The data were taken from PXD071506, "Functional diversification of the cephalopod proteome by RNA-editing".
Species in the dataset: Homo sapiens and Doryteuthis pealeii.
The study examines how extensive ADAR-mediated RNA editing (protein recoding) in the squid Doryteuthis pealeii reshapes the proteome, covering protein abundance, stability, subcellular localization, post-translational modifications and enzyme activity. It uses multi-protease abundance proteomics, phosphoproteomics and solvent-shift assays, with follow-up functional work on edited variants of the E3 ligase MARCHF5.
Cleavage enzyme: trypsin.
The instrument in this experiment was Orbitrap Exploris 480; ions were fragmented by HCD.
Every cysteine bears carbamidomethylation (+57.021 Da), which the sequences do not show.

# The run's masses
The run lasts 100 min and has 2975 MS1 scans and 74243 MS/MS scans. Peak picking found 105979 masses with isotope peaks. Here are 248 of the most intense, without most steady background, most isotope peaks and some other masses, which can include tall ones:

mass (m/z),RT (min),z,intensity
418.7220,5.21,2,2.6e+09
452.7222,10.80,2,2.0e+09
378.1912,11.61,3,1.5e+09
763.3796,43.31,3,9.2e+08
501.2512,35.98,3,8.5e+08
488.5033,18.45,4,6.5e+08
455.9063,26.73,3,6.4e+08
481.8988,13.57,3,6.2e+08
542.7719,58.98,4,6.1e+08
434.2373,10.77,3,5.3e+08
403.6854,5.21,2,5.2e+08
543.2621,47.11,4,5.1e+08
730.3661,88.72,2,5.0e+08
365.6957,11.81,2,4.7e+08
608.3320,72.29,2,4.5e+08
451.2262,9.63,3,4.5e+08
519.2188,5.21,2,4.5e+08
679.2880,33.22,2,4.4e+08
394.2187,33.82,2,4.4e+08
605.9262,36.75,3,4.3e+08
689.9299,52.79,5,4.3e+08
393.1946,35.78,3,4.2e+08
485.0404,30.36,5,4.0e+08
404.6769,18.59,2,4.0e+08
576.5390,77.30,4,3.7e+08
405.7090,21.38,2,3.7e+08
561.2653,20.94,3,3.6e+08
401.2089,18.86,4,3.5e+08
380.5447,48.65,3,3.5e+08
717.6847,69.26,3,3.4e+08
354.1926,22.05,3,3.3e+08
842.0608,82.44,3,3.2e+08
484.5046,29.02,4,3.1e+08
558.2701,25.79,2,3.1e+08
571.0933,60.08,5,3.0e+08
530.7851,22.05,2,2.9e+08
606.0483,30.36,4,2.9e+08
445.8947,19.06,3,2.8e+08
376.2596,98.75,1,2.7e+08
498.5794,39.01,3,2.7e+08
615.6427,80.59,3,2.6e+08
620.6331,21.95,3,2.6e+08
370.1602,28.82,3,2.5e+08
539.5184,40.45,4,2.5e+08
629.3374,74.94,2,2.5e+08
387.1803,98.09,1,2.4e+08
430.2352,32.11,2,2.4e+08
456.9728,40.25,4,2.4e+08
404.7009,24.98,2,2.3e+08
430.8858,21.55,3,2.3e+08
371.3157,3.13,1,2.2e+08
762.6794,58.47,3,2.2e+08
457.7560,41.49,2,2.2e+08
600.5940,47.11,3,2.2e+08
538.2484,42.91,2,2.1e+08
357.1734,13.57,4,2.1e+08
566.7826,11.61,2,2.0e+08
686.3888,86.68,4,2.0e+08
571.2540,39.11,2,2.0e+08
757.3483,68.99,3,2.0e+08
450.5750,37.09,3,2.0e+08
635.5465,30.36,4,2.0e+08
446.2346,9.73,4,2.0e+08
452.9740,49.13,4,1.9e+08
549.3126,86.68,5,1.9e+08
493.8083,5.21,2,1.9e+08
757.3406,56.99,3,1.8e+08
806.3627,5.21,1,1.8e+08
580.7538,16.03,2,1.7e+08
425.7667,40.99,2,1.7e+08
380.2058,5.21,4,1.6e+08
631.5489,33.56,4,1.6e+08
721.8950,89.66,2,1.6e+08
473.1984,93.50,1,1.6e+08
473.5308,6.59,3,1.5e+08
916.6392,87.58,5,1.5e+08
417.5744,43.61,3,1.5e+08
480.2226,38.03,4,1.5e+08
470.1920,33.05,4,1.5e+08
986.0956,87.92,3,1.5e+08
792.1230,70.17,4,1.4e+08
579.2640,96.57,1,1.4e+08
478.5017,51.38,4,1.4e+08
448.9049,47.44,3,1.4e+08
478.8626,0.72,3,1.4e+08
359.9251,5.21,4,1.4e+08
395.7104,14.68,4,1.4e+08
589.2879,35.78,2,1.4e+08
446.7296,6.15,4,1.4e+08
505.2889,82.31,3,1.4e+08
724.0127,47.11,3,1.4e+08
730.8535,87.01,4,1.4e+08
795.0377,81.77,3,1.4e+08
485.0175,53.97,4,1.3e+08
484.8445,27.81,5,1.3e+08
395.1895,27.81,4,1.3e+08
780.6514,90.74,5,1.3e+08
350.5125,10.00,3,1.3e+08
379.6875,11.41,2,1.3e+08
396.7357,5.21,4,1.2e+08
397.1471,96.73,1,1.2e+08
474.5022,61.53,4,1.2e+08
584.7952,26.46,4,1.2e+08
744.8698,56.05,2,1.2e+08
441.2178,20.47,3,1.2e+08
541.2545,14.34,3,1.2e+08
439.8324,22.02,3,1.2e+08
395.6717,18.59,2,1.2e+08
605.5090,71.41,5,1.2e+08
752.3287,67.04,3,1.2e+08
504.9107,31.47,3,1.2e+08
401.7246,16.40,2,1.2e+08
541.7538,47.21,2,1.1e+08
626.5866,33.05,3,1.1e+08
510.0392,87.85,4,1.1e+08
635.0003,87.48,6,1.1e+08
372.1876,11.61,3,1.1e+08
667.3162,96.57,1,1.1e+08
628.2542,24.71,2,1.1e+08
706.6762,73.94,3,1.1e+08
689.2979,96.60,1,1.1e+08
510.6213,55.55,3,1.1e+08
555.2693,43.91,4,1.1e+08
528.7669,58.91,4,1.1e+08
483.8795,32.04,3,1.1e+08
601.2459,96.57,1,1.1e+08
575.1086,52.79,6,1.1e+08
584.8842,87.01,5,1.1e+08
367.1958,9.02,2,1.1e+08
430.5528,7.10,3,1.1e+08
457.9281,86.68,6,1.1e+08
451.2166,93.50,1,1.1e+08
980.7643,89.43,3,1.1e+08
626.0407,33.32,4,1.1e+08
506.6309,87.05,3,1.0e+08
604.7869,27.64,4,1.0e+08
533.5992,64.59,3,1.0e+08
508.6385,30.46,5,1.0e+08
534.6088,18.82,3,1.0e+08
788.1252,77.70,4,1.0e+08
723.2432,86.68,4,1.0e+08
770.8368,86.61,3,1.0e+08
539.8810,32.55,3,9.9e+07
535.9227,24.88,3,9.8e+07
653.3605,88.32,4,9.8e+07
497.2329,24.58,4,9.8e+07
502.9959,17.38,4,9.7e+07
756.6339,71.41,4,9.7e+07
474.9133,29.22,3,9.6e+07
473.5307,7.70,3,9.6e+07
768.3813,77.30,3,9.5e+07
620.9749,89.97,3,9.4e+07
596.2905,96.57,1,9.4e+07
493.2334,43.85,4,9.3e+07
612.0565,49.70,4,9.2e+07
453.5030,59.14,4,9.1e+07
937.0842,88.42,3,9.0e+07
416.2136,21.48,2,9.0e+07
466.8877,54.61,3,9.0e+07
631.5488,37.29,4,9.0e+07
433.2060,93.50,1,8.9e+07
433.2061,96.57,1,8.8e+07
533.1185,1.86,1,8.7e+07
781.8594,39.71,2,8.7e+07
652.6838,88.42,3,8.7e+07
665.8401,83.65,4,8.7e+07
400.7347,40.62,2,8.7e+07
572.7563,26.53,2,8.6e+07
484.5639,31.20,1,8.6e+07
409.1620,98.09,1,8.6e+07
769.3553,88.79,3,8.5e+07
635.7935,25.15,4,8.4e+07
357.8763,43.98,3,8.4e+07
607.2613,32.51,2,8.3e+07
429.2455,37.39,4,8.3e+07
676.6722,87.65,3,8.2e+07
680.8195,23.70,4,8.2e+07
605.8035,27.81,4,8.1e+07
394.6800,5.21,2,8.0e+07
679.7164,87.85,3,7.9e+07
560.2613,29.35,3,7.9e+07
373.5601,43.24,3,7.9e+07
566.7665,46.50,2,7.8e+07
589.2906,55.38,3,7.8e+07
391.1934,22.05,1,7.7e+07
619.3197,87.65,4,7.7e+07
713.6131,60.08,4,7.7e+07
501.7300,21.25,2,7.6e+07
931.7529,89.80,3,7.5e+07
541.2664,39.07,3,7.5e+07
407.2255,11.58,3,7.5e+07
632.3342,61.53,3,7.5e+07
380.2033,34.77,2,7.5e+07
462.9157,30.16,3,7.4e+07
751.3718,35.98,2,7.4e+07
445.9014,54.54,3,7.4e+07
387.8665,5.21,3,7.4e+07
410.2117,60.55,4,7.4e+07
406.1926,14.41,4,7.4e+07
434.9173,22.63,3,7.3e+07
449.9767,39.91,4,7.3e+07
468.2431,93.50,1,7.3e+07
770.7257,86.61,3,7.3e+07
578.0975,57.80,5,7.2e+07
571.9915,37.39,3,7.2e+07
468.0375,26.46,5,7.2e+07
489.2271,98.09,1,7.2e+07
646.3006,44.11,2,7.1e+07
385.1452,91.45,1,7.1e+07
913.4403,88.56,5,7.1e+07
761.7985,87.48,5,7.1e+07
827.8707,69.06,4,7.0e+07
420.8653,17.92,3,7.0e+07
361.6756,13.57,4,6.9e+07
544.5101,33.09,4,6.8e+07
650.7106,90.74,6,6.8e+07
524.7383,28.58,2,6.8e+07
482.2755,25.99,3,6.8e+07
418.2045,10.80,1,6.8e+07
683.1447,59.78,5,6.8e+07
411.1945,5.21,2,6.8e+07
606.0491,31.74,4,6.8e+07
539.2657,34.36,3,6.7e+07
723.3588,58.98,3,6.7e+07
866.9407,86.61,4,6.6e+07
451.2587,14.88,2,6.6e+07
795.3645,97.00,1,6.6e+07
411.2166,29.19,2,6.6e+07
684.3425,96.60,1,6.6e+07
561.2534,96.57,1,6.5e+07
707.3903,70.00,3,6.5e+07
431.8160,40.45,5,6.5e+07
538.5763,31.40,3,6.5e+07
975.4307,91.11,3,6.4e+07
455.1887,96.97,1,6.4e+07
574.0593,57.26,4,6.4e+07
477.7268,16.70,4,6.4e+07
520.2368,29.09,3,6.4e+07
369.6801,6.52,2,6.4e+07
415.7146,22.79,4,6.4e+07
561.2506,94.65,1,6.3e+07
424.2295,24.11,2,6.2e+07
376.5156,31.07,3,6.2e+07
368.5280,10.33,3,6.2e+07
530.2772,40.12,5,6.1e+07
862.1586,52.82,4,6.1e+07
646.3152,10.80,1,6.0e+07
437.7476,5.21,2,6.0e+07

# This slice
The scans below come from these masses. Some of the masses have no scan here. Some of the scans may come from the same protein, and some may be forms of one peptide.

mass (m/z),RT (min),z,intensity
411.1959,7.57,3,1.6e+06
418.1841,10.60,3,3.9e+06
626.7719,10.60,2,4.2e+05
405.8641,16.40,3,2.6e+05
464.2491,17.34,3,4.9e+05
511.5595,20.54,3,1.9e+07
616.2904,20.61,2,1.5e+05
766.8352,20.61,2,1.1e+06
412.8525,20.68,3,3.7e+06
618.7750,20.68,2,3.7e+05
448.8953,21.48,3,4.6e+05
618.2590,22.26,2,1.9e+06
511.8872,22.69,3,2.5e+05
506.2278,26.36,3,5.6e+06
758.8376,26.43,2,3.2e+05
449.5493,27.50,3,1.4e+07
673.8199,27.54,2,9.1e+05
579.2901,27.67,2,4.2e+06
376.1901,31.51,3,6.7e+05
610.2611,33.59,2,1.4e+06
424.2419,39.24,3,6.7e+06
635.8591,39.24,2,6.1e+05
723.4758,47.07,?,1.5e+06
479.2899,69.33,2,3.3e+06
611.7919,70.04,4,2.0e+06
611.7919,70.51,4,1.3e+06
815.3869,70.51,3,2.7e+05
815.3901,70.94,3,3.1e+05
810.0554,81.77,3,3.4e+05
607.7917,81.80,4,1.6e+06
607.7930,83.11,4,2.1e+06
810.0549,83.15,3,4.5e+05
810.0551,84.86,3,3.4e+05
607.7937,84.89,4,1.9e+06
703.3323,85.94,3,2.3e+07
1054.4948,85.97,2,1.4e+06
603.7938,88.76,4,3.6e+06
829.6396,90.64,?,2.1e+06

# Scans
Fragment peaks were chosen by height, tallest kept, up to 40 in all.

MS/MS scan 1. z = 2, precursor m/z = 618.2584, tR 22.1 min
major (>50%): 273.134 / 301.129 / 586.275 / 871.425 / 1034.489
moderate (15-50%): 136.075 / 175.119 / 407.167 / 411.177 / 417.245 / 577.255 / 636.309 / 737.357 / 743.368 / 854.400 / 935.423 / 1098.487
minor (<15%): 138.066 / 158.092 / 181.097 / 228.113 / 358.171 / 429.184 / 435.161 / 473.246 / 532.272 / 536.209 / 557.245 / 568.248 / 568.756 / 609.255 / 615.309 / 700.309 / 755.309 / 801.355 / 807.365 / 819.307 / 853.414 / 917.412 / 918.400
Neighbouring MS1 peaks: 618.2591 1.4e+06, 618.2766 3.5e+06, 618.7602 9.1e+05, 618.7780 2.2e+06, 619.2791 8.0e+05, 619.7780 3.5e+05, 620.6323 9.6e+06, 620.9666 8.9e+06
Assignments:
  136.075 Y immonium
  158.092 y1-NH3
  175.119 y1
  407.167 a4
  435.161 b4
  473.246 y4-CH4SO
  536.209 b5
  609.255 precursor-H2O++
  636.309 y5-CH4SO
  700.309 y5
  737.357 y6-CH4SO
  801.355 y6
Assignment: (pyro)-QADHTYQM(ox)SR
ID confidence: 90%

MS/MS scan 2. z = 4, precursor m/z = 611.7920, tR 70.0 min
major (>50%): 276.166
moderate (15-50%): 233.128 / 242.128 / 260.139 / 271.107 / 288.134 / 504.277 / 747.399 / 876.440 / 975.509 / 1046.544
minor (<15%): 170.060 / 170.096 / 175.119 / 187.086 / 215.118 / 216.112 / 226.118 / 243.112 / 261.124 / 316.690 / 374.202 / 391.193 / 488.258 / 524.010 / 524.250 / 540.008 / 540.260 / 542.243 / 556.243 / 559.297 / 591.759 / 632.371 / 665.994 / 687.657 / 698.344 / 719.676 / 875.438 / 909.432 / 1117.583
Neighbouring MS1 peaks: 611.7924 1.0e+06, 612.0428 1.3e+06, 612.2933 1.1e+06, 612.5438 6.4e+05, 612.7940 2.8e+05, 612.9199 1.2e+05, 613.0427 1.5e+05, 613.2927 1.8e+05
Assignments:
  175.119 y1
  233.128 internal-PY-CO
  260.139 a2
  261.124 internal-PY
  276.166 y2
  288.134 b2
  316.690 y5++
  374.202 y6++
  391.193 y3
  488.258 y8++
  504.277 y4
  540.008 y18++++
  540.260 y18++++ 13C
  559.297 y10++
  632.371 y5
  719.676 y18+++
  747.399 y6
  875.438 y15++
  876.440 y7
  975.509 y8
  1046.544 y9
  1117.583 y10
Assignment: WTPYM(ox)KDIM(ox)EAAVEDKLDTR
ID confidence: 99%

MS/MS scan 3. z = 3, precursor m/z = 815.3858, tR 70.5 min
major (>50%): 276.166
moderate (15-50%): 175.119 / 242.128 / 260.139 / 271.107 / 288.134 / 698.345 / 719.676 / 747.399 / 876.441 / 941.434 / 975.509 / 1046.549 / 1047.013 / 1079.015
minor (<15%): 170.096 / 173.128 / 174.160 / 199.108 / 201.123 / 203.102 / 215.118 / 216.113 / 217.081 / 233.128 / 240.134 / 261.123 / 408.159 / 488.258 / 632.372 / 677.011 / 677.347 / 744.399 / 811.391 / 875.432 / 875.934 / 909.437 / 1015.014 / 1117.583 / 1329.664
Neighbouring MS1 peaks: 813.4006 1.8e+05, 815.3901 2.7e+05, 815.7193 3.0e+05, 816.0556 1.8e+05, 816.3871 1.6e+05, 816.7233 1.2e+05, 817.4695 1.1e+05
The same neutral mass as scan 2, at another charge. The peaks in common include scan 2's y6, y7, y8, y8++, y9, y10, y15++ and y18+++.
Assignments:
  175.119 y1
  199.108 internal-TP
  217.081 internal-DT
  233.128 internal-PY-CO
  260.139 a2
  261.123 internal-PY
  276.166 y2
  288.134 b2
  408.159 internal-PYM(ox)
  488.258 y8++
  632.372 y5
  719.676 y18+++
  747.399 y6
  811.391 y14++
  875.432 y15++
  875.934 y15++ 13C
  876.441 y7
  975.509 y8
  1046.549 y9
  1047.013 y18-CH4SO++
  1079.015 y18++
  1117.583 y10
  1329.664 y12-CH4SO
Assignment: WTPYM(ox)KDIM(ox)EAAVEDKLDTR
ID confidence: 99%

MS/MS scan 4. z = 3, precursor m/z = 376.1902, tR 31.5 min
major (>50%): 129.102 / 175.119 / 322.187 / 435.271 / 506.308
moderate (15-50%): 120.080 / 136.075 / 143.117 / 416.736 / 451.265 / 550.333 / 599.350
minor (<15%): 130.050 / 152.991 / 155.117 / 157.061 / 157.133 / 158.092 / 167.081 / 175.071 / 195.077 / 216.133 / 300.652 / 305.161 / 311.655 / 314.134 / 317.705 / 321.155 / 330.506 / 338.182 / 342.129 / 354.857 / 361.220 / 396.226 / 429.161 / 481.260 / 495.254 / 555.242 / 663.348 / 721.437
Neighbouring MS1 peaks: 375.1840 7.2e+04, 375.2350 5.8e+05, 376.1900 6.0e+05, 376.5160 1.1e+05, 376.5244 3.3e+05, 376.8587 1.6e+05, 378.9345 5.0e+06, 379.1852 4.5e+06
Assignments:
  120.080 F immonium
  158.092 y1-NH3
  175.119 y1
  216.133 internal-SK
  305.161 y2-NH3
  317.705 y5++
  322.187 y2
  342.129 b3-CH4SO
  354.857 precursor-CH4SO+++
  361.220 y6++
  416.736 y7-H2O++
  429.161 b4-CH4SO
  435.271 y3
  481.260 y8-H2O++
  506.308 y4
  721.437 y6
Assignment: M(ox)EESKALFR
ID confidence: 99%

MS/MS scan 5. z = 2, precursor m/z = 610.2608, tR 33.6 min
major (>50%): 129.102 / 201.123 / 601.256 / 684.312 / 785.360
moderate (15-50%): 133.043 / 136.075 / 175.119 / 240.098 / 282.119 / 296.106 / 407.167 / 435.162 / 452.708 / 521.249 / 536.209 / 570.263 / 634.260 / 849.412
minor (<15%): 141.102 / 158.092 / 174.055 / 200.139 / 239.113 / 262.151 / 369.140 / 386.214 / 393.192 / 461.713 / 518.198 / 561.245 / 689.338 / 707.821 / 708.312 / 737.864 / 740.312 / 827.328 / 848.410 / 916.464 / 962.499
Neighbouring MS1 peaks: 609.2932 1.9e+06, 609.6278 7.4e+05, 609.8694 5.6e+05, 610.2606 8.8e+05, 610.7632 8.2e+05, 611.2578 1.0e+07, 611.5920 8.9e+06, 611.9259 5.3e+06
Against scan 1, this peptide measures about 16.00 Da lighter. The peaks in common include scan 1's b4, b5 and y1. Moved by the same mass: that scan's y5 to 684.312, y6 to 785.360.
Assignments:
  136.075 Y immonium
  158.092 y1-NH3
  175.119 y1
  239.113 internal-HT
  262.151 y2
  393.192 y3
  407.167 a4
  435.162 b4
  452.708 y7-H2O++
  461.713 y7++
  518.198 b5-H2O
  521.249 y4
  536.209 b5
  601.256 precursor-H2O++
  684.312 y5
  785.360 y6
  827.328 b7
Assignment: (pyro)-QADHTYQMSR
ID confidence: 99%

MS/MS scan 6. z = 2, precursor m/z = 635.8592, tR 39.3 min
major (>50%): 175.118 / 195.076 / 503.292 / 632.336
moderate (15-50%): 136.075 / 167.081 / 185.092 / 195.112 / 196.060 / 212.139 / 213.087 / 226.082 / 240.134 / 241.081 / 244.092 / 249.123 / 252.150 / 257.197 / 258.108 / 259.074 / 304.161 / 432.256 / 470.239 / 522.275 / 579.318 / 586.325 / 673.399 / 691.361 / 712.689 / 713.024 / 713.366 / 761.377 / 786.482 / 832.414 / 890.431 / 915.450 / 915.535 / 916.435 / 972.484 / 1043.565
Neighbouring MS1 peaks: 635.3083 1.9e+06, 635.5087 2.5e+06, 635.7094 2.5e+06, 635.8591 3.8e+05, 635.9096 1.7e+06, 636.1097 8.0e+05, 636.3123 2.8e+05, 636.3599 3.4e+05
Assignments:
  175.118 y1
  579.318 y9++
  673.399 y5
  786.482 y6
  915.535 y7
Assignment: INQEIEKQLR
ID confidence: 99%

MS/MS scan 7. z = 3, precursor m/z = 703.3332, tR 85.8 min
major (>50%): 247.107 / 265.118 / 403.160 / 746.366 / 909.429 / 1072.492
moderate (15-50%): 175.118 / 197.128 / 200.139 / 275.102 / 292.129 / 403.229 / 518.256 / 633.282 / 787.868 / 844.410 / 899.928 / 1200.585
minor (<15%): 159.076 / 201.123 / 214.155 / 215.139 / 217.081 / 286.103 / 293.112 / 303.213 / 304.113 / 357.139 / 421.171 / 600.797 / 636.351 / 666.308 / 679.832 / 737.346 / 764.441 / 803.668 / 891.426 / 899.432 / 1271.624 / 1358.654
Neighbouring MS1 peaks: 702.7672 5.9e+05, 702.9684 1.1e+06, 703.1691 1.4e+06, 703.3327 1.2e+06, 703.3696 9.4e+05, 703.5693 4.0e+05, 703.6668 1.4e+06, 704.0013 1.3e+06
Assignments:
  159.076 internal-SA
  175.118 y1
  197.128 internal-LT-H2O
  200.139 internal-AK
  215.139 internal-LT
  217.081 internal-TD
  265.118 a2
  275.102 b2-H2O
  286.103 internal-TDS-H2O
  292.129 internal-YQ
  293.112 b2
  304.113 internal-TDS
  403.160 b3-H2O
  403.229 y3
  421.171 b3
  518.256 y4
  600.797 y9++
  633.282 y5
  679.832 y11++
  737.346 y12++
  746.366 y6
  787.868 y13++
  844.410 y14++
  891.426 y7-H2O
  899.432 y15-H2O++
  899.928 y15-NH3++
  909.429 y7
  1072.492 y8
  1200.585 y9
  1271.624 y10
  1358.654 y11
Assignment: EYQLTDSAKYYLDDVER
ID confidence: 99%

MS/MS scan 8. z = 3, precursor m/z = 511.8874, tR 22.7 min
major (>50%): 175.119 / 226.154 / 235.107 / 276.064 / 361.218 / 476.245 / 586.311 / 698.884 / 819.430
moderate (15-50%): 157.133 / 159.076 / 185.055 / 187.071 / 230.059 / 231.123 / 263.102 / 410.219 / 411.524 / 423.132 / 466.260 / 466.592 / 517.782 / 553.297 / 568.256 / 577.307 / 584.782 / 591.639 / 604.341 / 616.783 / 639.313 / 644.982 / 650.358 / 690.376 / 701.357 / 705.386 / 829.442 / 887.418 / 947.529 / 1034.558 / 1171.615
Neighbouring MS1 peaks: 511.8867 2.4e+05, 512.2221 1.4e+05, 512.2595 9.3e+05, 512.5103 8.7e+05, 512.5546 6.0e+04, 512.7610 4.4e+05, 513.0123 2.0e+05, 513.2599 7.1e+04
Assignments:
  159.076 a2
  175.119 y1
  187.071 b2
  411.524 y11+++
  568.256 y10++
  584.782 y11-CH4SO++
  616.783 y11++
  701.357 y6
  887.418 y8
Assignment: ADDPTM(ox)GEGPQ(deam)KDR
ID confidence: 80%

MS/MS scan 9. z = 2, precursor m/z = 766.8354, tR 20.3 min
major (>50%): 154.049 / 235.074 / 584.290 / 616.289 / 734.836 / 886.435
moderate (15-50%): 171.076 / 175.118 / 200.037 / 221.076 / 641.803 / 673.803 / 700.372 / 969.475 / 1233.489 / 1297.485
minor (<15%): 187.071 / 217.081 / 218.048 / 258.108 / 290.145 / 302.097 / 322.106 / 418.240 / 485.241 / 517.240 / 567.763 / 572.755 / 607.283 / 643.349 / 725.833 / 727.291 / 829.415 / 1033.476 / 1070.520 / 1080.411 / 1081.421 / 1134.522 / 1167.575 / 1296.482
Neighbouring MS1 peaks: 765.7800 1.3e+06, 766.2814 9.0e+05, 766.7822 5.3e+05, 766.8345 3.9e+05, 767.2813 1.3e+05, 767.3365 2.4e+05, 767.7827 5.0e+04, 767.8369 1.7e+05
Assignments:
  175.118 y1
  187.071 b2
  290.145 y2
  302.097 b3
  418.240 y3
  485.241 y9-CH4SO++
  517.240 y9++
  567.763 y10++
  584.290 y11-CH4SO++
  607.283 y11-H2O++
  616.289 y11++
  641.803 y12-CH4SO++
  643.349 y5
  673.803 y12++
  700.372 y6
  734.836 precursor-CH4SO++
  829.415 y7
  886.435 y8
  969.475 y9-CH4SO
  1033.476 y9
  1070.520 y10-CH4SO
  1134.522 y10
  1167.575 y11-CH4SO
Assignment: ADDPTM(ox)GEGPQKDR
ID confidence: 99%

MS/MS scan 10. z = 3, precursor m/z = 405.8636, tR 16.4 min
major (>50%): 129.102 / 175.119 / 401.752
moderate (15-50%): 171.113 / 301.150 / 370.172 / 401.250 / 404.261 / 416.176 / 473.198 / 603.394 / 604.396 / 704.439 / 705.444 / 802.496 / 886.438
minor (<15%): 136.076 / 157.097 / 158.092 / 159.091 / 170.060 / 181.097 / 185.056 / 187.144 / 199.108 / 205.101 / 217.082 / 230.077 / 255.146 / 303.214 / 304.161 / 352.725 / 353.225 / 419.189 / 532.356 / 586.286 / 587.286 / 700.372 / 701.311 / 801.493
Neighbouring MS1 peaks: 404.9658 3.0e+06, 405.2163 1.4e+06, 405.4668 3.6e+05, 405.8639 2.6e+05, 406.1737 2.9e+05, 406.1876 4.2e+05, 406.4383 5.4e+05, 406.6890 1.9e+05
Against scan 9, the neutral mass is about 317.09 Da lighter. The peaks in common include scan 9's y1, y6 and y8.
Assignments:
  158.092 y1-NH3
  171.113 a2
  175.119 y1
  181.097 b2-H2O
  199.108 b2
  700.372 y6
  886.438 y8
Assignment: PTMGEGPQKDR
ID confidence: 70%

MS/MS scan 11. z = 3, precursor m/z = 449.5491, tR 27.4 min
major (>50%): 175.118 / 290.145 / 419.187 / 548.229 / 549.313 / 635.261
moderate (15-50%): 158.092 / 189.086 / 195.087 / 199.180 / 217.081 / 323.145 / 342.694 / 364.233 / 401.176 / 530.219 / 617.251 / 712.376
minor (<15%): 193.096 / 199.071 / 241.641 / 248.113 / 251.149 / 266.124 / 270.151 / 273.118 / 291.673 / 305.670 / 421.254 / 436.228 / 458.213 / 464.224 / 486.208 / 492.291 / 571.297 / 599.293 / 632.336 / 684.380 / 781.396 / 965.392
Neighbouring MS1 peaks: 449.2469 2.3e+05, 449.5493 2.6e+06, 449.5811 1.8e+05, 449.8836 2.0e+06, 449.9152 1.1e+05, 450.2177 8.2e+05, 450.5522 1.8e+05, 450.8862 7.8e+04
Assignments:
  158.092 y1-NH3
  175.118 y1
  189.086 internal-SE-CO
  195.087 internal-HG
  199.071 internal-SE-H2O
  199.180 a2
  217.081 internal-SE
  251.149 internal-IH
  266.124 internal-HGA
  273.118 y2-NH3
  290.145 y2
  323.145 internal-HGAG
  364.233 b3
  401.176 y3-H2O
  419.187 y3
  421.254 b4
  492.291 b5
  530.219 y4-H2O
  548.229 y4
  549.313 b6
  617.251 y5-H2O
  635.261 y5
  684.380 a7
  712.376 b7
  781.396 b8-H2O
  965.392 y9-H2O
Assignment: IIHGAGYSEEDR
ID confidence: 99%

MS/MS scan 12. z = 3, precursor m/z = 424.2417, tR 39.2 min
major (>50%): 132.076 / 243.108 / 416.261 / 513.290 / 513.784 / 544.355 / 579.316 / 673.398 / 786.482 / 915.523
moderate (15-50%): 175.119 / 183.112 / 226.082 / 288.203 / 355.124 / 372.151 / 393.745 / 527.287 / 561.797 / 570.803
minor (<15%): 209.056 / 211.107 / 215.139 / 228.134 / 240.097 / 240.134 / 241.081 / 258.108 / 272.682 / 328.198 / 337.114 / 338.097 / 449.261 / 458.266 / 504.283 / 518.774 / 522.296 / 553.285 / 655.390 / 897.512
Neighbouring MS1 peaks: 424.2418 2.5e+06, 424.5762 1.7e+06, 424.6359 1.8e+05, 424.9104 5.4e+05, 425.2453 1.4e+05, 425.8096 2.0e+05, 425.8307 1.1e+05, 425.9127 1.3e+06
Same neutral mass as scan 6, at another charge and at about the same time. Recurring here: that scan's y1, y5, y6, y7 and y9++.
Assignments:
  175.119 y1
  211.107 b2-NH3
  228.134 b2
  240.097 internal-QE-H2O
  243.108 internal-NQ
  258.108 internal-QE
  272.682 y4++
  288.203 y2
  328.198 a3
  372.151 internal-NQE
  393.745 y6++
  416.261 y3
  449.261 y7-H2O++
  458.266 y7++
  513.290 y8-H2O++
  513.784 y8-NH3++
  522.296 y8++
  544.355 y4
  570.803 y9-NH3++
  579.316 y9++
  655.390 y5-H2O
  673.398 y5
  786.482 y6
  897.512 y7-H2O
  915.523 y7
Assignment: INQEIEKQLR
ID confidence: 99%

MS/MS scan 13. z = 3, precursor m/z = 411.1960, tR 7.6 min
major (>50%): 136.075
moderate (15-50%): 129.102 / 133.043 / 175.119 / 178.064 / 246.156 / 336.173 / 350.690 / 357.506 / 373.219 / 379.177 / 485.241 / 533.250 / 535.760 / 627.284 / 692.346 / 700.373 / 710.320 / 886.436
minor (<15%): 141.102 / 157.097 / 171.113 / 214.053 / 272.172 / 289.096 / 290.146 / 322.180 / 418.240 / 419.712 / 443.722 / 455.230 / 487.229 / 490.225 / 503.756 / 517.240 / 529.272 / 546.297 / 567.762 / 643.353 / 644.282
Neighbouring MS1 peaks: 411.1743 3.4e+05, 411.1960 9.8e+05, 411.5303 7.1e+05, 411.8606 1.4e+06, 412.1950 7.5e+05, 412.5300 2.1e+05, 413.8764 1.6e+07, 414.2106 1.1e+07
Compared with scan 9, this peptide measures about 301.09 Da lighter. Recurring here: that scan's y1, y2, y3, y5, y6, y8, y9++ and y10++.
Assignments:
  171.113 a2
  175.119 y1
  290.146 y2
  322.180 y5++
  350.690 y6++
  418.240 y3
  443.722 y8++
  485.241 y9-CH4SO++
  517.240 y9++
  529.272 y4-NH3
  546.297 y4
  567.762 y10++
  643.353 y5
  700.373 y6
  886.436 y8
Assignment: PTM(ox)GEGPQKDR
ID confidence: 99%

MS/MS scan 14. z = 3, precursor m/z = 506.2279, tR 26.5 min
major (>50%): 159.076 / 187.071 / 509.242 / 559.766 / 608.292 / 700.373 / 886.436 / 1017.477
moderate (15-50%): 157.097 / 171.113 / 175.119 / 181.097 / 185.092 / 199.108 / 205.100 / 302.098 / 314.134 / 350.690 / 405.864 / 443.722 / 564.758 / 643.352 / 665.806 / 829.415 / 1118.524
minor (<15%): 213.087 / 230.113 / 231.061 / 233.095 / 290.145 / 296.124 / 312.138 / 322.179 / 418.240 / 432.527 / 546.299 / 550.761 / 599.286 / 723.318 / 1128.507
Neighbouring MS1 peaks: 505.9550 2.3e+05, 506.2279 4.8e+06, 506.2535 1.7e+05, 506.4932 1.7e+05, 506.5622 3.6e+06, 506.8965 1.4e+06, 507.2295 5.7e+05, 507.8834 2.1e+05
Relative to scan 9, this peptide measures about 15.99 Da lighter. The peaks in common include that scan's b3, y1, y2, y3, y5, y6, y7 and y8. Shifted by that mass, divided by the ion's charge: that scan's y9 to 1017.477, y9++ to 509.242, y10 to 1118.524, y10++ to 559.766, y11++ to 608.292.
Assignments:
  159.076 a2
  171.113 internal-PT-CO
  175.119 y1
  181.097 internal-PT-H2O
  185.092 internal-DP-CO
  187.071 b2
  199.108 internal-PT
  205.100 internal-TM-CO
  213.087 internal-DP
  231.061 internal-DD
  233.095 internal-TM
  290.145 y2
  296.124 internal-DPT-H2O
  302.098 b3
  314.134 internal-DPT
  322.179 y5++
  350.690 y6++
  405.864 y11+++
  418.240 y3
  443.722 y8++
  509.242 y9++
  546.299 y4
  550.761 y10-H2O++
  559.766 y10++
  599.286 y11-H2O++
  608.292 y11++
  643.352 y5
  665.806 y12++
  700.373 y6
  723.318 y13++
  829.415 y7
  886.436 y8
  1017.477 y9
  1118.524 y10
Assignment: ADDPTMGEGPQKDR
ID confidence: 99%

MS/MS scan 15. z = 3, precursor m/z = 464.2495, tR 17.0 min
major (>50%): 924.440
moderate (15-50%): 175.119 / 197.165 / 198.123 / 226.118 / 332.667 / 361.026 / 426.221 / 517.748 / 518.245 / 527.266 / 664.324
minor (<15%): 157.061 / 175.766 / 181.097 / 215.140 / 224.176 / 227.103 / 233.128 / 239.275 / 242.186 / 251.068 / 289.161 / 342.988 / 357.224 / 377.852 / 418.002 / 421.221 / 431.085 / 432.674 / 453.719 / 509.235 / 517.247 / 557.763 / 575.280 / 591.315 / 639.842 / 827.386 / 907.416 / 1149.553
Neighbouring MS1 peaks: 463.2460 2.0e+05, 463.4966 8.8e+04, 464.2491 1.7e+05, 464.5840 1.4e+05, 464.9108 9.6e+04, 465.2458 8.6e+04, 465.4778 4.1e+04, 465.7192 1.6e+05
Assignments:
  175.119 y1
  198.123 internal-PQ-CO
  224.176 b2-H2O
  226.118 internal-PQ
  242.186 b2
  289.161 y2
  332.667 y5++
  426.221 y3
  453.719 y7-H2O++
  517.748 y8-H2O++
  518.245 y8-NH3++
  527.266 y4
  575.280 y9++
  664.324 y5
  827.386 y6
  907.416 y7-NH3
  924.440 y7
  1149.553 y9
Assignment: KIPQPYHTHNR
ID confidence: 99%

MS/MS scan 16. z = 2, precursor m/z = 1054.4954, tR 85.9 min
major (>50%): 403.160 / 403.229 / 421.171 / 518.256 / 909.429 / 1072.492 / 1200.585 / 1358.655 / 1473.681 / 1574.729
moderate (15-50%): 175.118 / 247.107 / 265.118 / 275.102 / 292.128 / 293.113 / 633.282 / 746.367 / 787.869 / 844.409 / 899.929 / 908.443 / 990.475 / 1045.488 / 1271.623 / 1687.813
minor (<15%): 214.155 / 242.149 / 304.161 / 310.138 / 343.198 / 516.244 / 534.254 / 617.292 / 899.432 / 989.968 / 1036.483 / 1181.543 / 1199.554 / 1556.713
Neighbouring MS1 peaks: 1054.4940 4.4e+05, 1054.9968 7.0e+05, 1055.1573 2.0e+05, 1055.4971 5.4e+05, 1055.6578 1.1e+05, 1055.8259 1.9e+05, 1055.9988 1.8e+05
The same neutral mass as scan 7, in a different charge state and at about the same time. Shared peaks include that scan's y6, y7, y8, y9, y10, y11, y13++ and y14++.
Assignments:
  175.118 y1
  214.155 internal-QL-CO
  242.149 internal-QL
  265.118 a2
  275.102 b2-H2O
  292.128 internal-YQ
  293.113 b2
  304.161 y2
  343.198 internal-QLT
  403.160 b3-H2O
  403.229 y3
  421.171 b3
  516.244 b4-H2O
  518.256 y4
  534.254 b4
  617.292 b5-H2O
  633.282 y5
  746.367 y6
  787.869 y13++
  844.409 y14++
  899.432 y15-H2O++
  899.929 y15-NH3++
  908.443 y15++
  909.429 y7
  989.968 y16++
  990.475 y16++ 13C
  1036.483 b9
  1045.488 precursor-H2O++
  1072.492 y8
  1181.543 b10-H2O
  1199.554 b10
  1200.585 y9
  1271.623 y10
  1358.655 y11
  1473.681 y12
  1556.713 y13-H2O
  1574.729 y13
  1687.813 y14
Assignment: EYQLTDSAKYYLDDVER
ID confidence: 99%

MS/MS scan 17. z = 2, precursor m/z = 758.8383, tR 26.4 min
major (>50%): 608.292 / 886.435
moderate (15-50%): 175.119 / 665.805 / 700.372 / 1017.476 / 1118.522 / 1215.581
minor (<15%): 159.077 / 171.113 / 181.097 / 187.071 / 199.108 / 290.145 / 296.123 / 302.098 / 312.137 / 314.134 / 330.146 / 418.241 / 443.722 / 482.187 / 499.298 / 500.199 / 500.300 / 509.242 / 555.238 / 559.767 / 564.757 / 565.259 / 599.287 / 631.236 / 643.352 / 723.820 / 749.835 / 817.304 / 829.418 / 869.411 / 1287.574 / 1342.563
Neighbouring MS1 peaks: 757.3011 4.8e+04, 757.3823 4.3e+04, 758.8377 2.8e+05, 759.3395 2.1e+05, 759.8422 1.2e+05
Same neutral mass as scan 14, in a different charge state and at about the same time. Recurring here: scan 14's y8, y8++, y9, y9++, y10, y10++, y11++ and y12++.
Assignments:
  159.077 a2
  171.113 internal-PT-CO
  175.119 y1
  181.097 internal-PT-H2O
  187.071 b2
  199.108 internal-PT
  290.145 y2
  296.123 internal-DPT-H2O
  302.098 b3
  312.137 internal-PTM-H2O
  314.134 internal-DPT
  330.146 internal-PTM
  418.241 y3
  443.722 y8++
  482.187 b5-H2O
  500.199 b5
  509.242 y9++
  559.767 y10++
  599.287 y11-H2O++
  608.292 y11++
  631.236 b6
  643.352 y5
  665.805 y12++
  700.372 y6
  749.835 precursor-H2O++
  817.304 b8
  829.418 y7
  869.411 y8-NH3
  886.435 y8
  1017.476 y9
  1118.522 y10
  1215.581 y11
  1342.563 b13
Assignment: ADDPTMGEGPQKDR
ID confidence: 99%

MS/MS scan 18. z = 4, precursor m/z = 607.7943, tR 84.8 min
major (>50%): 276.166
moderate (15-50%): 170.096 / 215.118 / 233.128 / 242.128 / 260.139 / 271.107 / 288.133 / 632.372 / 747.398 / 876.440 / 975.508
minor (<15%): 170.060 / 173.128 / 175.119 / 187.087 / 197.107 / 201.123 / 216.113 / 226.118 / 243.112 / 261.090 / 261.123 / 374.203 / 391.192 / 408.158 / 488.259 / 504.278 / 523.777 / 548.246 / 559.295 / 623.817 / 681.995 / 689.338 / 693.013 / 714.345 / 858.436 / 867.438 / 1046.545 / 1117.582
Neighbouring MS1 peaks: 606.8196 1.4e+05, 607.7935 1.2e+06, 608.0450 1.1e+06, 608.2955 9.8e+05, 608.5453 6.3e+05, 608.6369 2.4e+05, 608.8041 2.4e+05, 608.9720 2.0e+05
Against scan 3, the neutral mass is about 15.99 Da lighter. Recurring here: that scan's y2, y5, y6, y7, y8, y8++, y9 and y10. Moved by the same mass, divided by the ion's charge: that scan's y15++ to 867.438, y18+++ to 714.345.
Assignments:
  175.119 y1
  233.128 internal-PY-CO
  260.139 a2
  261.090 internal-ME
  261.123 internal-PY
  276.166 y2
  288.133 b2
  374.203 y6++
  391.192 y3
  408.158 internal-PYM(ox)
  488.259 y8++
  504.278 y4
  523.777 y9++
  548.246 b4
  559.295 y10++
  623.817 y11++
  632.372 y5
  681.995 y17+++
  689.338 y12++
  714.345 y18+++
  747.398 y6
  858.436 y7-H2O
  867.438 y15++
  876.440 y7
  975.508 y8
  1046.545 y9
  1117.582 y10
Assignment: WTPYM(ox)KDIMEAAVEDKLDTR
ID confidence: 98%

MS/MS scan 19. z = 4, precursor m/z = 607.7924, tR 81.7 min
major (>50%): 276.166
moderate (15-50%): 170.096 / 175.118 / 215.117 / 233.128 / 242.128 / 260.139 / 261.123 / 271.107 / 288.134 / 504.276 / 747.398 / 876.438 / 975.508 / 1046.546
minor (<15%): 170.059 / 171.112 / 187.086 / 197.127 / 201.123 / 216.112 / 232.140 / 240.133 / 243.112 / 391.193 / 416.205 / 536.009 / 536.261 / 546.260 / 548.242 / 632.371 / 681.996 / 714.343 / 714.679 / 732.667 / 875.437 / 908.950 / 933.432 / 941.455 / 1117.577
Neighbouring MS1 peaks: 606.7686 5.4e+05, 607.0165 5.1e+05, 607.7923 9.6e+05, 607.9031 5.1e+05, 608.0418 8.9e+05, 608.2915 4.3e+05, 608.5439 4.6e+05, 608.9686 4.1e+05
The same precursor as scan 18, but 3 min earlier. A modification may sit on another residue here, which would move the fragments between the two sites. Shared peaks include that scan's y5, y6, y7, y8, y9, y10, y17+++ and y18+++.
Assignments:
  171.112 internal-AV
  175.118 y1
  233.128 internal-PY-CO
  260.139 a2
  261.123 internal-PY
  276.166 y2
  288.134 b2
  391.193 y3
  504.276 y4
  536.009 y18++++
  536.261 y18++++ 13C
  632.371 y5
  681.996 y17+++
  714.343 y18+++
  714.679 y18+++ 13C
  747.398 y6
  875.437 y15++
  876.438 y7
  975.508 y8
  1046.546 y9
  1117.577 y10
Assignment: WTPYMKDIM(ox)EAAVEDKLDTR
ID confidence: 90%
Runners-up: WTPYM(ox)KDIMEAAVEDKLDTR (5%)

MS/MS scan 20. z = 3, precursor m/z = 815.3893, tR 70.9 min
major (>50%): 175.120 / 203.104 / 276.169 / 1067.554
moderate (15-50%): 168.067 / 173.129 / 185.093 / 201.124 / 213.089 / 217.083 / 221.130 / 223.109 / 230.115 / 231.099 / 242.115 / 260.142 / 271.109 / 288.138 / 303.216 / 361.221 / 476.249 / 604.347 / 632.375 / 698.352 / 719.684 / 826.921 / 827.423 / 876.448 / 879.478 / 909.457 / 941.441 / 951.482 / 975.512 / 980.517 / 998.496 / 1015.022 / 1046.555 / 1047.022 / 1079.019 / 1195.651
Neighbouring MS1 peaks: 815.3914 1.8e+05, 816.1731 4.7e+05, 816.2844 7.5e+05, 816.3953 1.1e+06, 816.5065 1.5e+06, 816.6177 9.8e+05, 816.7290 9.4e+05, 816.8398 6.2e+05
Same neutral mass as scan 2, in a different charge state. Recurring here: scan 2's b2, y1, y2, y5, y7, y8, y9 and y18+++.
Assignments:
  175.120 y1
  260.142 a2
  276.169 y2
  288.138 b2
  632.375 y5
  719.684 y18+++
  876.448 y7
  975.512 y8
  1046.555 y9
  1047.022 y18-CH4SO++
  1079.019 y18++
Assignment: WTPYM(ox)KDIM(ox)EAAVEDKLDTR
ID confidence: 90%

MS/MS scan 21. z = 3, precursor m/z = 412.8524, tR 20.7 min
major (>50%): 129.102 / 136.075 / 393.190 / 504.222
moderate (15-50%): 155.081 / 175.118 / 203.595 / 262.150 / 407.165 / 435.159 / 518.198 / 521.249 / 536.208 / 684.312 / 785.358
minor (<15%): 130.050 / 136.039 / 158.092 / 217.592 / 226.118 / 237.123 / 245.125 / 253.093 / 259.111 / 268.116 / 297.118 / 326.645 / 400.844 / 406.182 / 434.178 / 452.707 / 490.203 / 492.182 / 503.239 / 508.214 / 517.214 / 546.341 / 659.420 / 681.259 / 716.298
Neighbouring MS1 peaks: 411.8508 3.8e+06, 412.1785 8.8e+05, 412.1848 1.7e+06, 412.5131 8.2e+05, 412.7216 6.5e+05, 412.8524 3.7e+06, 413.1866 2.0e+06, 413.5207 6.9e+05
Relative to scan 5, the neutral mass is about 17.03 Da heavier. Recurring here: scan 5's y1, y2, y3, y4, y5 and y6.
Assignments:
  136.075 Y immonium
  158.092 y1-NH3
  175.118 y1
  217.592 b4-H2O++
  245.125 y2-NH3
  253.093 internal-DH
  262.150 y2
  268.116 b5-H2O++
  297.118 b3-H2O
  393.190 y3
  434.178 b4-H2O
  435.159 b4-NH3
  452.707 y7-H2O++
  503.239 y4-H2O
  504.222 y4-NH3
  521.249 y4
  536.208 b5-NH3
  684.312 y5
  716.298 b6
  785.358 y6
Assignment: QADHTYQMSR
ID confidence: 99%

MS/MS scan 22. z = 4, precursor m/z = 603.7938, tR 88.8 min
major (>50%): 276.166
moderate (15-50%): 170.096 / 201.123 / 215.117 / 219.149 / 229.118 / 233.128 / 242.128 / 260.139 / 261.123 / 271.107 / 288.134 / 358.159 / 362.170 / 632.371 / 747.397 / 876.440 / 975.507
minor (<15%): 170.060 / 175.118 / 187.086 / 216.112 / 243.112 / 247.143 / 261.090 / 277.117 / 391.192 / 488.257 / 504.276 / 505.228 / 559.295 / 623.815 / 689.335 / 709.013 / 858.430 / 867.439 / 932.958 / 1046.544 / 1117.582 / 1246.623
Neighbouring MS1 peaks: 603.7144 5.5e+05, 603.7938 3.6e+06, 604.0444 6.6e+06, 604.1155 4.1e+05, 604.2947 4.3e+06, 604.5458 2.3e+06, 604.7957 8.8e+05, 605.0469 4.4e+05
Against scan 19, this peptide measures about 15.99 Da lighter. The peaks in common include scan 19's y3, y4, y5, y6, y7, y8, y9 and y10. Shifted by that mass, divided by the ion's charge: that scan's y15++ to 867.439, y18+++ to 709.013.
Assignments:
  175.118 y1
  201.123 internal-DI-CO
  229.118 internal-DI
  233.128 internal-PY-CO
  260.139 a2
  261.090 internal-ME
  261.123 internal-PY
  276.166 y2
  288.134 b2
  362.170 internal-TPY
  391.192 y3
  488.257 y8++
  504.276 y4
  559.295 y10++
  623.815 y11++
  632.371 y5
  689.335 y12++
  709.013 y18+++
  747.397 y6
  858.430 y7-H2O
  867.439 y15++
  876.440 y7
  932.958 y16++
  975.507 y8
  1046.544 y9
  1117.582 y10
  1246.623 y11
Assignment: WTPYMKDIMEAAVEDKLDTR
ID confidence: 99%

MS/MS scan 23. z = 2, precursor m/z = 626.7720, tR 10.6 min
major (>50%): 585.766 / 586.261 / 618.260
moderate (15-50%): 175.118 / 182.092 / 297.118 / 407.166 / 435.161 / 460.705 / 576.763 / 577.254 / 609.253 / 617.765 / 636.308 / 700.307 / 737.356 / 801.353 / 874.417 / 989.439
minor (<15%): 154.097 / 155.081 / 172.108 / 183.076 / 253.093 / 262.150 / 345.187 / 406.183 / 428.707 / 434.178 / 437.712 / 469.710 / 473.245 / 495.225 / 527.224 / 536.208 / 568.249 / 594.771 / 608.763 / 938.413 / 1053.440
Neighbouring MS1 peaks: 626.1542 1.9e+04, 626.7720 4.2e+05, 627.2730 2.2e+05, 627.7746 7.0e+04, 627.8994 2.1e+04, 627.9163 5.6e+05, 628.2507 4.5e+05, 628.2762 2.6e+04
Relative to scan 21, this peptide measures about 15.99 Da heavier. The peaks in common include scan 21's y1 and y2. Shifted by that mass: that scan's y5 to 700.307, y6 to 801.353.
Assignments:
  172.108 a2
  175.118 y1
  182.092 b2-H2O
  183.076 b2-NH3
  262.150 y2
  297.118 b3-H2O
  345.187 y3-CH4SO
  434.178 b4-H2O
  435.161 b4-NH3
  437.712 y7-CH4SO++
  460.705 y7-H2O++
  469.710 y7++
  473.245 y4-CH4SO
  495.225 y8-CH4SO++
  527.224 y8++
  536.208 b5-NH3
  594.771 precursor-CH4SO++
  617.765 precursor-H2O++
  618.260 precursor-NH3++
  636.308 y5-CH4SO
  700.307 y5
  737.356 y6-CH4SO
  801.353 y6
  874.417 y7-CH4SO
  938.413 y7
  989.439 y8-CH4SO
  1053.440 y8
Assignment: QADHTYQM(ox)SR
ID confidence: 99%

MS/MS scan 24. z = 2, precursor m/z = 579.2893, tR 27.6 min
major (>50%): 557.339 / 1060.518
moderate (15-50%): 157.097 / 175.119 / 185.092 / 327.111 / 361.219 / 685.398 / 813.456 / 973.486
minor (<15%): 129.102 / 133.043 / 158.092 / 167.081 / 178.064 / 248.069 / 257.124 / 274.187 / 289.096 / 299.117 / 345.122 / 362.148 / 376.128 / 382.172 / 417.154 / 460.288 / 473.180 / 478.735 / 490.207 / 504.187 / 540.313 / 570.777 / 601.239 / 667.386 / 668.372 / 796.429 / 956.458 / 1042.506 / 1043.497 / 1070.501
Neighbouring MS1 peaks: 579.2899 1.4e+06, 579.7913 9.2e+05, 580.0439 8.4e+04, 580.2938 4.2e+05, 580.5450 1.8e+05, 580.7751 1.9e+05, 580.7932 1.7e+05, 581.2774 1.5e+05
Assignments:
  133.043 C(cam) immonium
  157.097 a2
  158.092 y1-NH3
  167.081 b2-H2O
  175.119 y1
  185.092 b2
  248.069 internal-SC
  257.124 internal-QQ
  274.187 y2
  289.096 internal-CQ
  327.111 b3-H2O
  345.122 b3
  361.219 y3
  376.128 internal-SCQ
  417.154 internal-CQQ
  460.288 y4
  473.180 b4
  478.735 y8-NH3++
  504.187 internal-SCQQ
  540.313 y5-NH3
  557.339 y5
  570.777 precursor-NH3++
  601.239 b5
  667.386 y6-H2O
  668.372 y6-NH3
  685.398 y6
  796.429 y7-NH3
  813.456 y7
  956.458 y8-NH3
  973.486 y8
  1042.506 y9-H2O
  1043.497 y9-NH3
  1060.518 y9
Assignment: PSCQQPVSVR
ID confidence: 99%

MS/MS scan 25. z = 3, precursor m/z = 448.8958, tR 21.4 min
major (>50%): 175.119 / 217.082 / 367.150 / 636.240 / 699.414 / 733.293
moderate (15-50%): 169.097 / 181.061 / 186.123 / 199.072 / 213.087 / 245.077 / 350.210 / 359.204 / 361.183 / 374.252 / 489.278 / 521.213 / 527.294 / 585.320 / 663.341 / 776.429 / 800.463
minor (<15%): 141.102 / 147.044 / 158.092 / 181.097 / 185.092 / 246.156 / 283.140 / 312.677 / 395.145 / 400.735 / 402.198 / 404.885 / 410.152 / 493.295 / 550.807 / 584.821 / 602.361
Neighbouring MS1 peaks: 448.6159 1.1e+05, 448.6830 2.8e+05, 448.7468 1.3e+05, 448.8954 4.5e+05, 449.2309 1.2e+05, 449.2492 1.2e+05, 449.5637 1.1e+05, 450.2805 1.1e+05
Assignments:
  158.092 y1-NH3
  175.119 y1
  186.123 internal-GK
  217.082 a2
  245.077 b2
  246.156 y2
  350.210 y6++
  374.252 y3
  400.735 y7++
  402.198 internal-DGKT
  489.278 y4
  493.295 y9++
  550.807 y10++
  602.361 y5
  699.414 y6
  800.463 y7
Assignment: DEDGKTPLDKAR
ID confidence: 99%

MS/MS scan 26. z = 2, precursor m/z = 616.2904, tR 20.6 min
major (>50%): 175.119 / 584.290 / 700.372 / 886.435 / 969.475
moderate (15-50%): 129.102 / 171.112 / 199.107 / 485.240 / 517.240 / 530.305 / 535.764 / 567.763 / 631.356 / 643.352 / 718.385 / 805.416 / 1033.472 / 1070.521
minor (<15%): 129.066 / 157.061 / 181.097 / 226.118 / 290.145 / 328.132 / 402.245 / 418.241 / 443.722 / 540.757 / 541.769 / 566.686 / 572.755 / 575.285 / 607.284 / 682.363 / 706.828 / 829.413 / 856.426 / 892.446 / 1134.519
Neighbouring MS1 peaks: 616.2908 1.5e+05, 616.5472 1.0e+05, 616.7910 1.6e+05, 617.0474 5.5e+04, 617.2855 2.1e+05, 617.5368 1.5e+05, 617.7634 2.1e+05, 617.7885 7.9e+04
The same neutral mass as scan 13, at another charge, but 13 min later. Recurring here: that scan's y2, y3, y5, y6, y8, y8++, y9++ and y10++.
Assignments:
  171.112 a2
  175.119 y1
  181.097 b2-H2O
  199.107 b2
  226.118 internal-PQ
  290.145 y2
  328.132 b3-H2O
  418.241 y3
  443.722 y8++
  485.240 y9-CH4SO++
  517.240 y9++
  535.764 y10-CH4SO++
  567.763 y10++
  584.290 precursor-CH4SO++
  607.284 precursor-H2O++
  643.352 y5
  682.363 y6-H2O
  700.372 y6
  829.413 y7
  886.435 y8
  969.475 y9-CH4SO
  1033.472 y9
  1070.521 y10-CH4SO
  1134.519 y10
Assignment: PTM(ox)GEGPQKDR
ID confidence: 99%

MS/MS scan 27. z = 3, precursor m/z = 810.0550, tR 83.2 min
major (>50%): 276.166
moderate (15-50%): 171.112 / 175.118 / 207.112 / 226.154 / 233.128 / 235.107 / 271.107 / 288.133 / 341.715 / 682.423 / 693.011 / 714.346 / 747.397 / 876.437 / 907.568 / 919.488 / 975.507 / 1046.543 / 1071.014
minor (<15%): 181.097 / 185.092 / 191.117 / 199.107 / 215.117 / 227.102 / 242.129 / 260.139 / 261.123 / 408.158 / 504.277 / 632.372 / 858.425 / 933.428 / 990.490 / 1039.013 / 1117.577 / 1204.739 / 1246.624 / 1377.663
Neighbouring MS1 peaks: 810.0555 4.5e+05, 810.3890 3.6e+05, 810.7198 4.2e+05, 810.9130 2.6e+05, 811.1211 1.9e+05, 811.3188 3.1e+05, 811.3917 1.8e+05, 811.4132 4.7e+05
The same neutral mass as scan 19, in a different charge state. A modification may sit on another residue here, which would move the fragments between the two sites. Recurring here: scan 19's y4, y5, y6, y7, y8, y9, y10 and y18+++.
Assignments:
  171.112 internal-AV
  175.118 y1
  181.097 internal-TP-H2O
  199.107 internal-TP
  233.128 internal-PY-CO
  260.139 a2
  261.123 internal-PY
  276.166 y2
  288.133 b2
  408.158 internal-PYM(ox)
  504.277 y4
  632.372 y5
  714.346 y18+++
  747.397 y6
  858.425 y7-H2O
  876.437 y7
  975.507 y8
  1039.013 y18-CH4SO++
  1046.543 y9
  1071.014 y18++
  1117.577 y10
  1246.624 y11
  1377.663 y12
Assignment: WTPYM(ox)KDIMEAAVEDKLDTR
ID confidence: 95%
Runners-up: WTPYMKDIM(ox)EAAVEDKLDTR (5%)

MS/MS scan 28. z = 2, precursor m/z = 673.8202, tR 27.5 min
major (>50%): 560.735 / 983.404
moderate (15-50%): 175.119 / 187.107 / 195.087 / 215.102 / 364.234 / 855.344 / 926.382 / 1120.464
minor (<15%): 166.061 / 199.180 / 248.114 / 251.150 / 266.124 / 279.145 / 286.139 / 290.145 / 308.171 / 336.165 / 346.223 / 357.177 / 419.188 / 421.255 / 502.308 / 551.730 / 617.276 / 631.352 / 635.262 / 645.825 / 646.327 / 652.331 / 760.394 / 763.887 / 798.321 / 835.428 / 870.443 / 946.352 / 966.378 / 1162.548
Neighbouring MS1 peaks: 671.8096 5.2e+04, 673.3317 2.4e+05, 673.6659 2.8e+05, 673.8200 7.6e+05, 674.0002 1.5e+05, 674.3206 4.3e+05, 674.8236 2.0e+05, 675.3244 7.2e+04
The same neutral mass as scan 11, in a different charge state and at about the same time. Shared peaks include scan 11's b3, b4, y1, y2, y3 and y5.
Assignments:
  175.119 y1
  195.087 internal-HG
  199.180 a2
  251.150 internal-IH
  266.124 internal-HGA
  290.145 y2
  308.171 internal-IHG
  346.223 b3-H2O
  364.234 b3
  419.188 y3
  421.255 b4
  551.730 y10-H2O++
  560.735 y10++
  617.276 y11++
  635.262 y5
  798.321 y6
  855.344 y7
  926.382 y8
  966.378 y9-NH3
  983.404 y9
  1120.464 y10
Assignment: IIHGAGYSEEDR
ID confidence: 99%

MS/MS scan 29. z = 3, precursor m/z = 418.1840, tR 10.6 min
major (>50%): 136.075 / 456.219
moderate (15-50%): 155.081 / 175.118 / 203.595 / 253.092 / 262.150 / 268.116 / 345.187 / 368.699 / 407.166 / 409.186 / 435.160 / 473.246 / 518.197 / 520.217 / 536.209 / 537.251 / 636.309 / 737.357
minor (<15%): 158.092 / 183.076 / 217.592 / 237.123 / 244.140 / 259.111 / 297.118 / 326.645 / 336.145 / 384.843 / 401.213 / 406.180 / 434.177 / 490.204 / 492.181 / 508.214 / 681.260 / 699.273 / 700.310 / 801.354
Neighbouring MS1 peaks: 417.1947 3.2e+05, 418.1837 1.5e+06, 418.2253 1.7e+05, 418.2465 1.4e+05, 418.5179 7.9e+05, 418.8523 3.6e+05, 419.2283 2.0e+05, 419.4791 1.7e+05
Same neutral mass as scan 23, at another charge and at about the same time. Recurring here: scan 23's y1, y2, y5 and y6.
Assignments:
  136.075 Y immonium
  158.092 y1-NH3
  175.118 y1
  183.076 b2-NH3
  217.592 b4-H2O++
  244.140 y2-H2O
  253.092 internal-DH
  262.150 y2
  268.116 b5-H2O++
  297.118 b3-H2O
  345.187 y3-CH4SO
  409.186 y3
  434.177 b4-H2O
  435.160 b4-NH3
  473.246 y4-CH4SO
  520.217 y4-NH3
  536.209 b5-NH3
  636.309 y5-CH4SO
  699.273 b6-NH3
  700.310 y5
  737.357 y6-CH4SO
  801.354 y6
Assignment: QADHTYQM(ox)SR
ID confidence: 99%

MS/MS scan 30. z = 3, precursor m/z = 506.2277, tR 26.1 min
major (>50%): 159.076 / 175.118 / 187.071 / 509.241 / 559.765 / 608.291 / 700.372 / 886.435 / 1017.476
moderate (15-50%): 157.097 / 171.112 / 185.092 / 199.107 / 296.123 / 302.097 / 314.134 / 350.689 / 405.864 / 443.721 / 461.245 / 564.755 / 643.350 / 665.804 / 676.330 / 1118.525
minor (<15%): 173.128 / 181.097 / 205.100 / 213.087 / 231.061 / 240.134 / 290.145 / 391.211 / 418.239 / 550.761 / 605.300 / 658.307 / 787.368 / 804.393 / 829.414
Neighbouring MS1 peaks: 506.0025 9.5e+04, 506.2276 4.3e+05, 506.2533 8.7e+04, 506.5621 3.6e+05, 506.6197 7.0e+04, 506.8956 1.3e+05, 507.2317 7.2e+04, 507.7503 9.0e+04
The same precursor as scan 14 and at about the same time. Recurring here: scan 14's y8++, y9, y9++, y10, y10++, y11++, y11+++ and y12++.
Assignments:
  159.076 a2
  171.112 internal-PT-CO
  175.118 y1
  181.097 internal-PT-H2O
  185.092 internal-DP-CO
  187.071 b2
  199.107 internal-PT
  213.087 internal-DP
  231.061 internal-DD
  290.145 y2
  296.123 internal-DPT-H2O
  302.097 b3
  314.134 internal-DPT
  350.689 y6++
  405.864 y11+++
  418.239 y3
  443.721 y8++
  509.241 y9++
  550.761 y10-H2O++
  559.765 y10++
  608.291 y11++
  643.350 y5
  665.804 y12++
  700.372 y6
  829.414 y7
  886.435 y8
  1017.476 y9
  1118.525 y10
Assignment: ADDPTMGEGPQKDR
ID confidence: 99%

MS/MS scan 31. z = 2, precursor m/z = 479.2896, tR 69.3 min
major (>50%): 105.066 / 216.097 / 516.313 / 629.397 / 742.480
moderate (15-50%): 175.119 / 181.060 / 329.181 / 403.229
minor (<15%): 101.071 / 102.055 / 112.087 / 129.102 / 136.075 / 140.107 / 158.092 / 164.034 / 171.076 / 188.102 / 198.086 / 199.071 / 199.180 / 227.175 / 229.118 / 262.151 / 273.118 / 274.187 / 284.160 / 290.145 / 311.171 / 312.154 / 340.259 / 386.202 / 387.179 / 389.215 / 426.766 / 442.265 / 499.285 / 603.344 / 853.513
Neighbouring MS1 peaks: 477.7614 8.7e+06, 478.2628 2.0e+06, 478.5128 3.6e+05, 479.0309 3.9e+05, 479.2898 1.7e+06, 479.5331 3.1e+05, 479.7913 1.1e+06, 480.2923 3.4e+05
Assignments:
  101.071 Q immonium
  112.087 R-NH3 immonium
  158.092 y1-NH3
  175.119 y1
  188.102 a2
  198.086 b2-H2O
  199.071 b2-NH3
  199.180 internal-LL-CO
  216.097 b2
  227.175 internal-LL
  229.118 internal-LD
  273.118 y2-NH3
  290.145 y2
  311.171 b3-H2O
  312.154 b3-NH3
  329.181 b3
  340.259 internal-LLI
  386.202 y3-NH3
  403.229 y3
  426.766 y7-H2O++
  442.265 b4
  499.285 y4-NH3
  516.313 y4
  629.397 y5
  742.480 y6
  853.513 y7-NH3
Assignment: SQLLILDR
ID confidence: 98%

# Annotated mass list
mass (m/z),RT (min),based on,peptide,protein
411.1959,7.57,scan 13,PTM(ox)GEGPQKDR,Sec1-like protein (O62547)
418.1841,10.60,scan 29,QADHTYQM(ox)SR,Sec1-like protein (O62547)
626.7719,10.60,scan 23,QADHTYQM(ox)SR,Sec1-like protein (O62547)
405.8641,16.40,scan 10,PTMGEGPQKDR (uncertain),"Sec1-like protein (O62547), if the peptide is right"
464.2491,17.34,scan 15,KIPQPYHTHNR,Sec1-like protein (O62547)
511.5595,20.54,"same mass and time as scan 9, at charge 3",ADDPTM(ox)GEGPQKDR,Sec1-like protein (O62547)
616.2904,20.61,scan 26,PTM(ox)GEGPQKDR,Sec1-like protein (O62547)
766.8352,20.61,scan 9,ADDPTM(ox)GEGPQKDR,Sec1-like protein (O62547)
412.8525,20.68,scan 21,QADHTYQMSR,Sec1-like protein (O62547)
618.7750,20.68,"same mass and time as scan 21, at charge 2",QADHTYQMSR,Sec1-like protein (O62547)
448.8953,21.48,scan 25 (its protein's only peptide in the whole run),DEDGKTPLDKAR,HECTD1 (rests on one peptide)
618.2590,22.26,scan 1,(pyro)-QADHTYQM(ox)SR,Sec1-like protein (O62547)
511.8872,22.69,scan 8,ADDPTM(ox)GEGPQ(deam)KDR (uncertain),"Sec1-like protein (O62547), if the peptide is right"
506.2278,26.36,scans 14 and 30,ADDPTMGEGPQKDR,Sec1-like protein (O62547)
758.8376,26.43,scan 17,ADDPTMGEGPQKDR,Sec1-like protein (O62547)
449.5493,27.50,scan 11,IIHGAGYSEEDR,Guanine nucleotide-binding protein subunit alpha (Q8MUI9)
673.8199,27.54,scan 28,IIHGAGYSEEDR,Guanine nucleotide-binding protein subunit alpha (Q8MUI9)
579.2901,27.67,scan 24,PSCQQPVSVR,Sec1-like protein (O62547)
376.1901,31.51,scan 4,M(ox)EESKALFR,Guanine nucleotide-binding protein subunit alpha (Q8MUI9) (or a close relative)
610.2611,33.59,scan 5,(pyro)-QADHTYQMSR,Sec1-like protein (O62547)
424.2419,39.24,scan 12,INQEIEKQLR,Guanine nucleotide-binding protein subunit alpha (Q8MUI9)
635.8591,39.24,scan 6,INQEIEKQLR,Guanine nucleotide-binding protein subunit alpha (Q8MUI9)
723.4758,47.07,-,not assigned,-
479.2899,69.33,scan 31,SQLLILDR,Sec1-like protein (O62547) (or a close relative)
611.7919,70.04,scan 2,WTPYM(ox)KDIM(ox)EAAVEDKLDTR,Sec1-like protein (O62547)
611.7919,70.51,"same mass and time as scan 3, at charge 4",WTPYM(ox)KDIM(ox)EAAVEDKLDTR,Sec1-like protein (O62547)
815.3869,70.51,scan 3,WTPYM(ox)KDIM(ox)EAAVEDKLDTR,Sec1-like protein (O62547)
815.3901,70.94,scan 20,WTPYM(ox)KDIM(ox)EAAVEDKLDTR,Sec1-like protein (O62547)
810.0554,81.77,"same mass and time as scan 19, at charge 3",WTPYMKDIM(ox)EAAVEDKLDTR (site uncertain),Sec1-like protein (O62547)
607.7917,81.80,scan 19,WTPYMKDIM(ox)EAAVEDKLDTR (site uncertain),Sec1-like protein (O62547)
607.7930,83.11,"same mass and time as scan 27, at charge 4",WTPYM(ox)KDIMEAAVEDKLDTR (site uncertain),Sec1-like protein (O62547)
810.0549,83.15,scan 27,WTPYM(ox)KDIMEAAVEDKLDTR (site uncertain),Sec1-like protein (O62547)
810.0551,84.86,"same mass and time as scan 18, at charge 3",WTPYM(ox)KDIMEAAVEDKLDTR,Sec1-like protein (O62547)
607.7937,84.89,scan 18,WTPYM(ox)KDIMEAAVEDKLDTR,Sec1-like protein (O62547)
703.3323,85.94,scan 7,EYQLTDSAKYYLDDVER,Guanine nucleotide-binding protein subunit alpha (Q8MUI9)
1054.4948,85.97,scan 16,EYQLTDSAKYYLDDVER,Guanine nucleotide-binding protein subunit alpha (Q8MUI9)
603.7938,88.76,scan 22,WTPYMKDIMEAAVEDKLDTR,Sec1-like protein (O62547)
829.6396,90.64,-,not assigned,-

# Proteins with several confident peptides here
- Scans 1, 2, 3, 5, 9, 13, 14, 15, 17, 18, 19, 20, 21, 22, 23, 24, 26, 27, 29, 30 and 31: 7 peptides of Sec1-like protein (O62547, Doryteuthis pealeii). These scans cover residues 211-232, 456-466, 470-499 and 511-520 of its 591 residues. 1 of the peptides could also come from a close relative. Scans 8 and 10 may belong here too.
- Scans 4, 6, 7, 11, 12, 16 and 28: 4 peptides of Guanine nucleotide-binding protein subunit alpha (Q8MUI9, Doryteuthis pealeii). These scans cover residues 15-24, 55-66, 144-160 and 243-251 of its 354 residues. 1 of the peptides could also come from a close relative.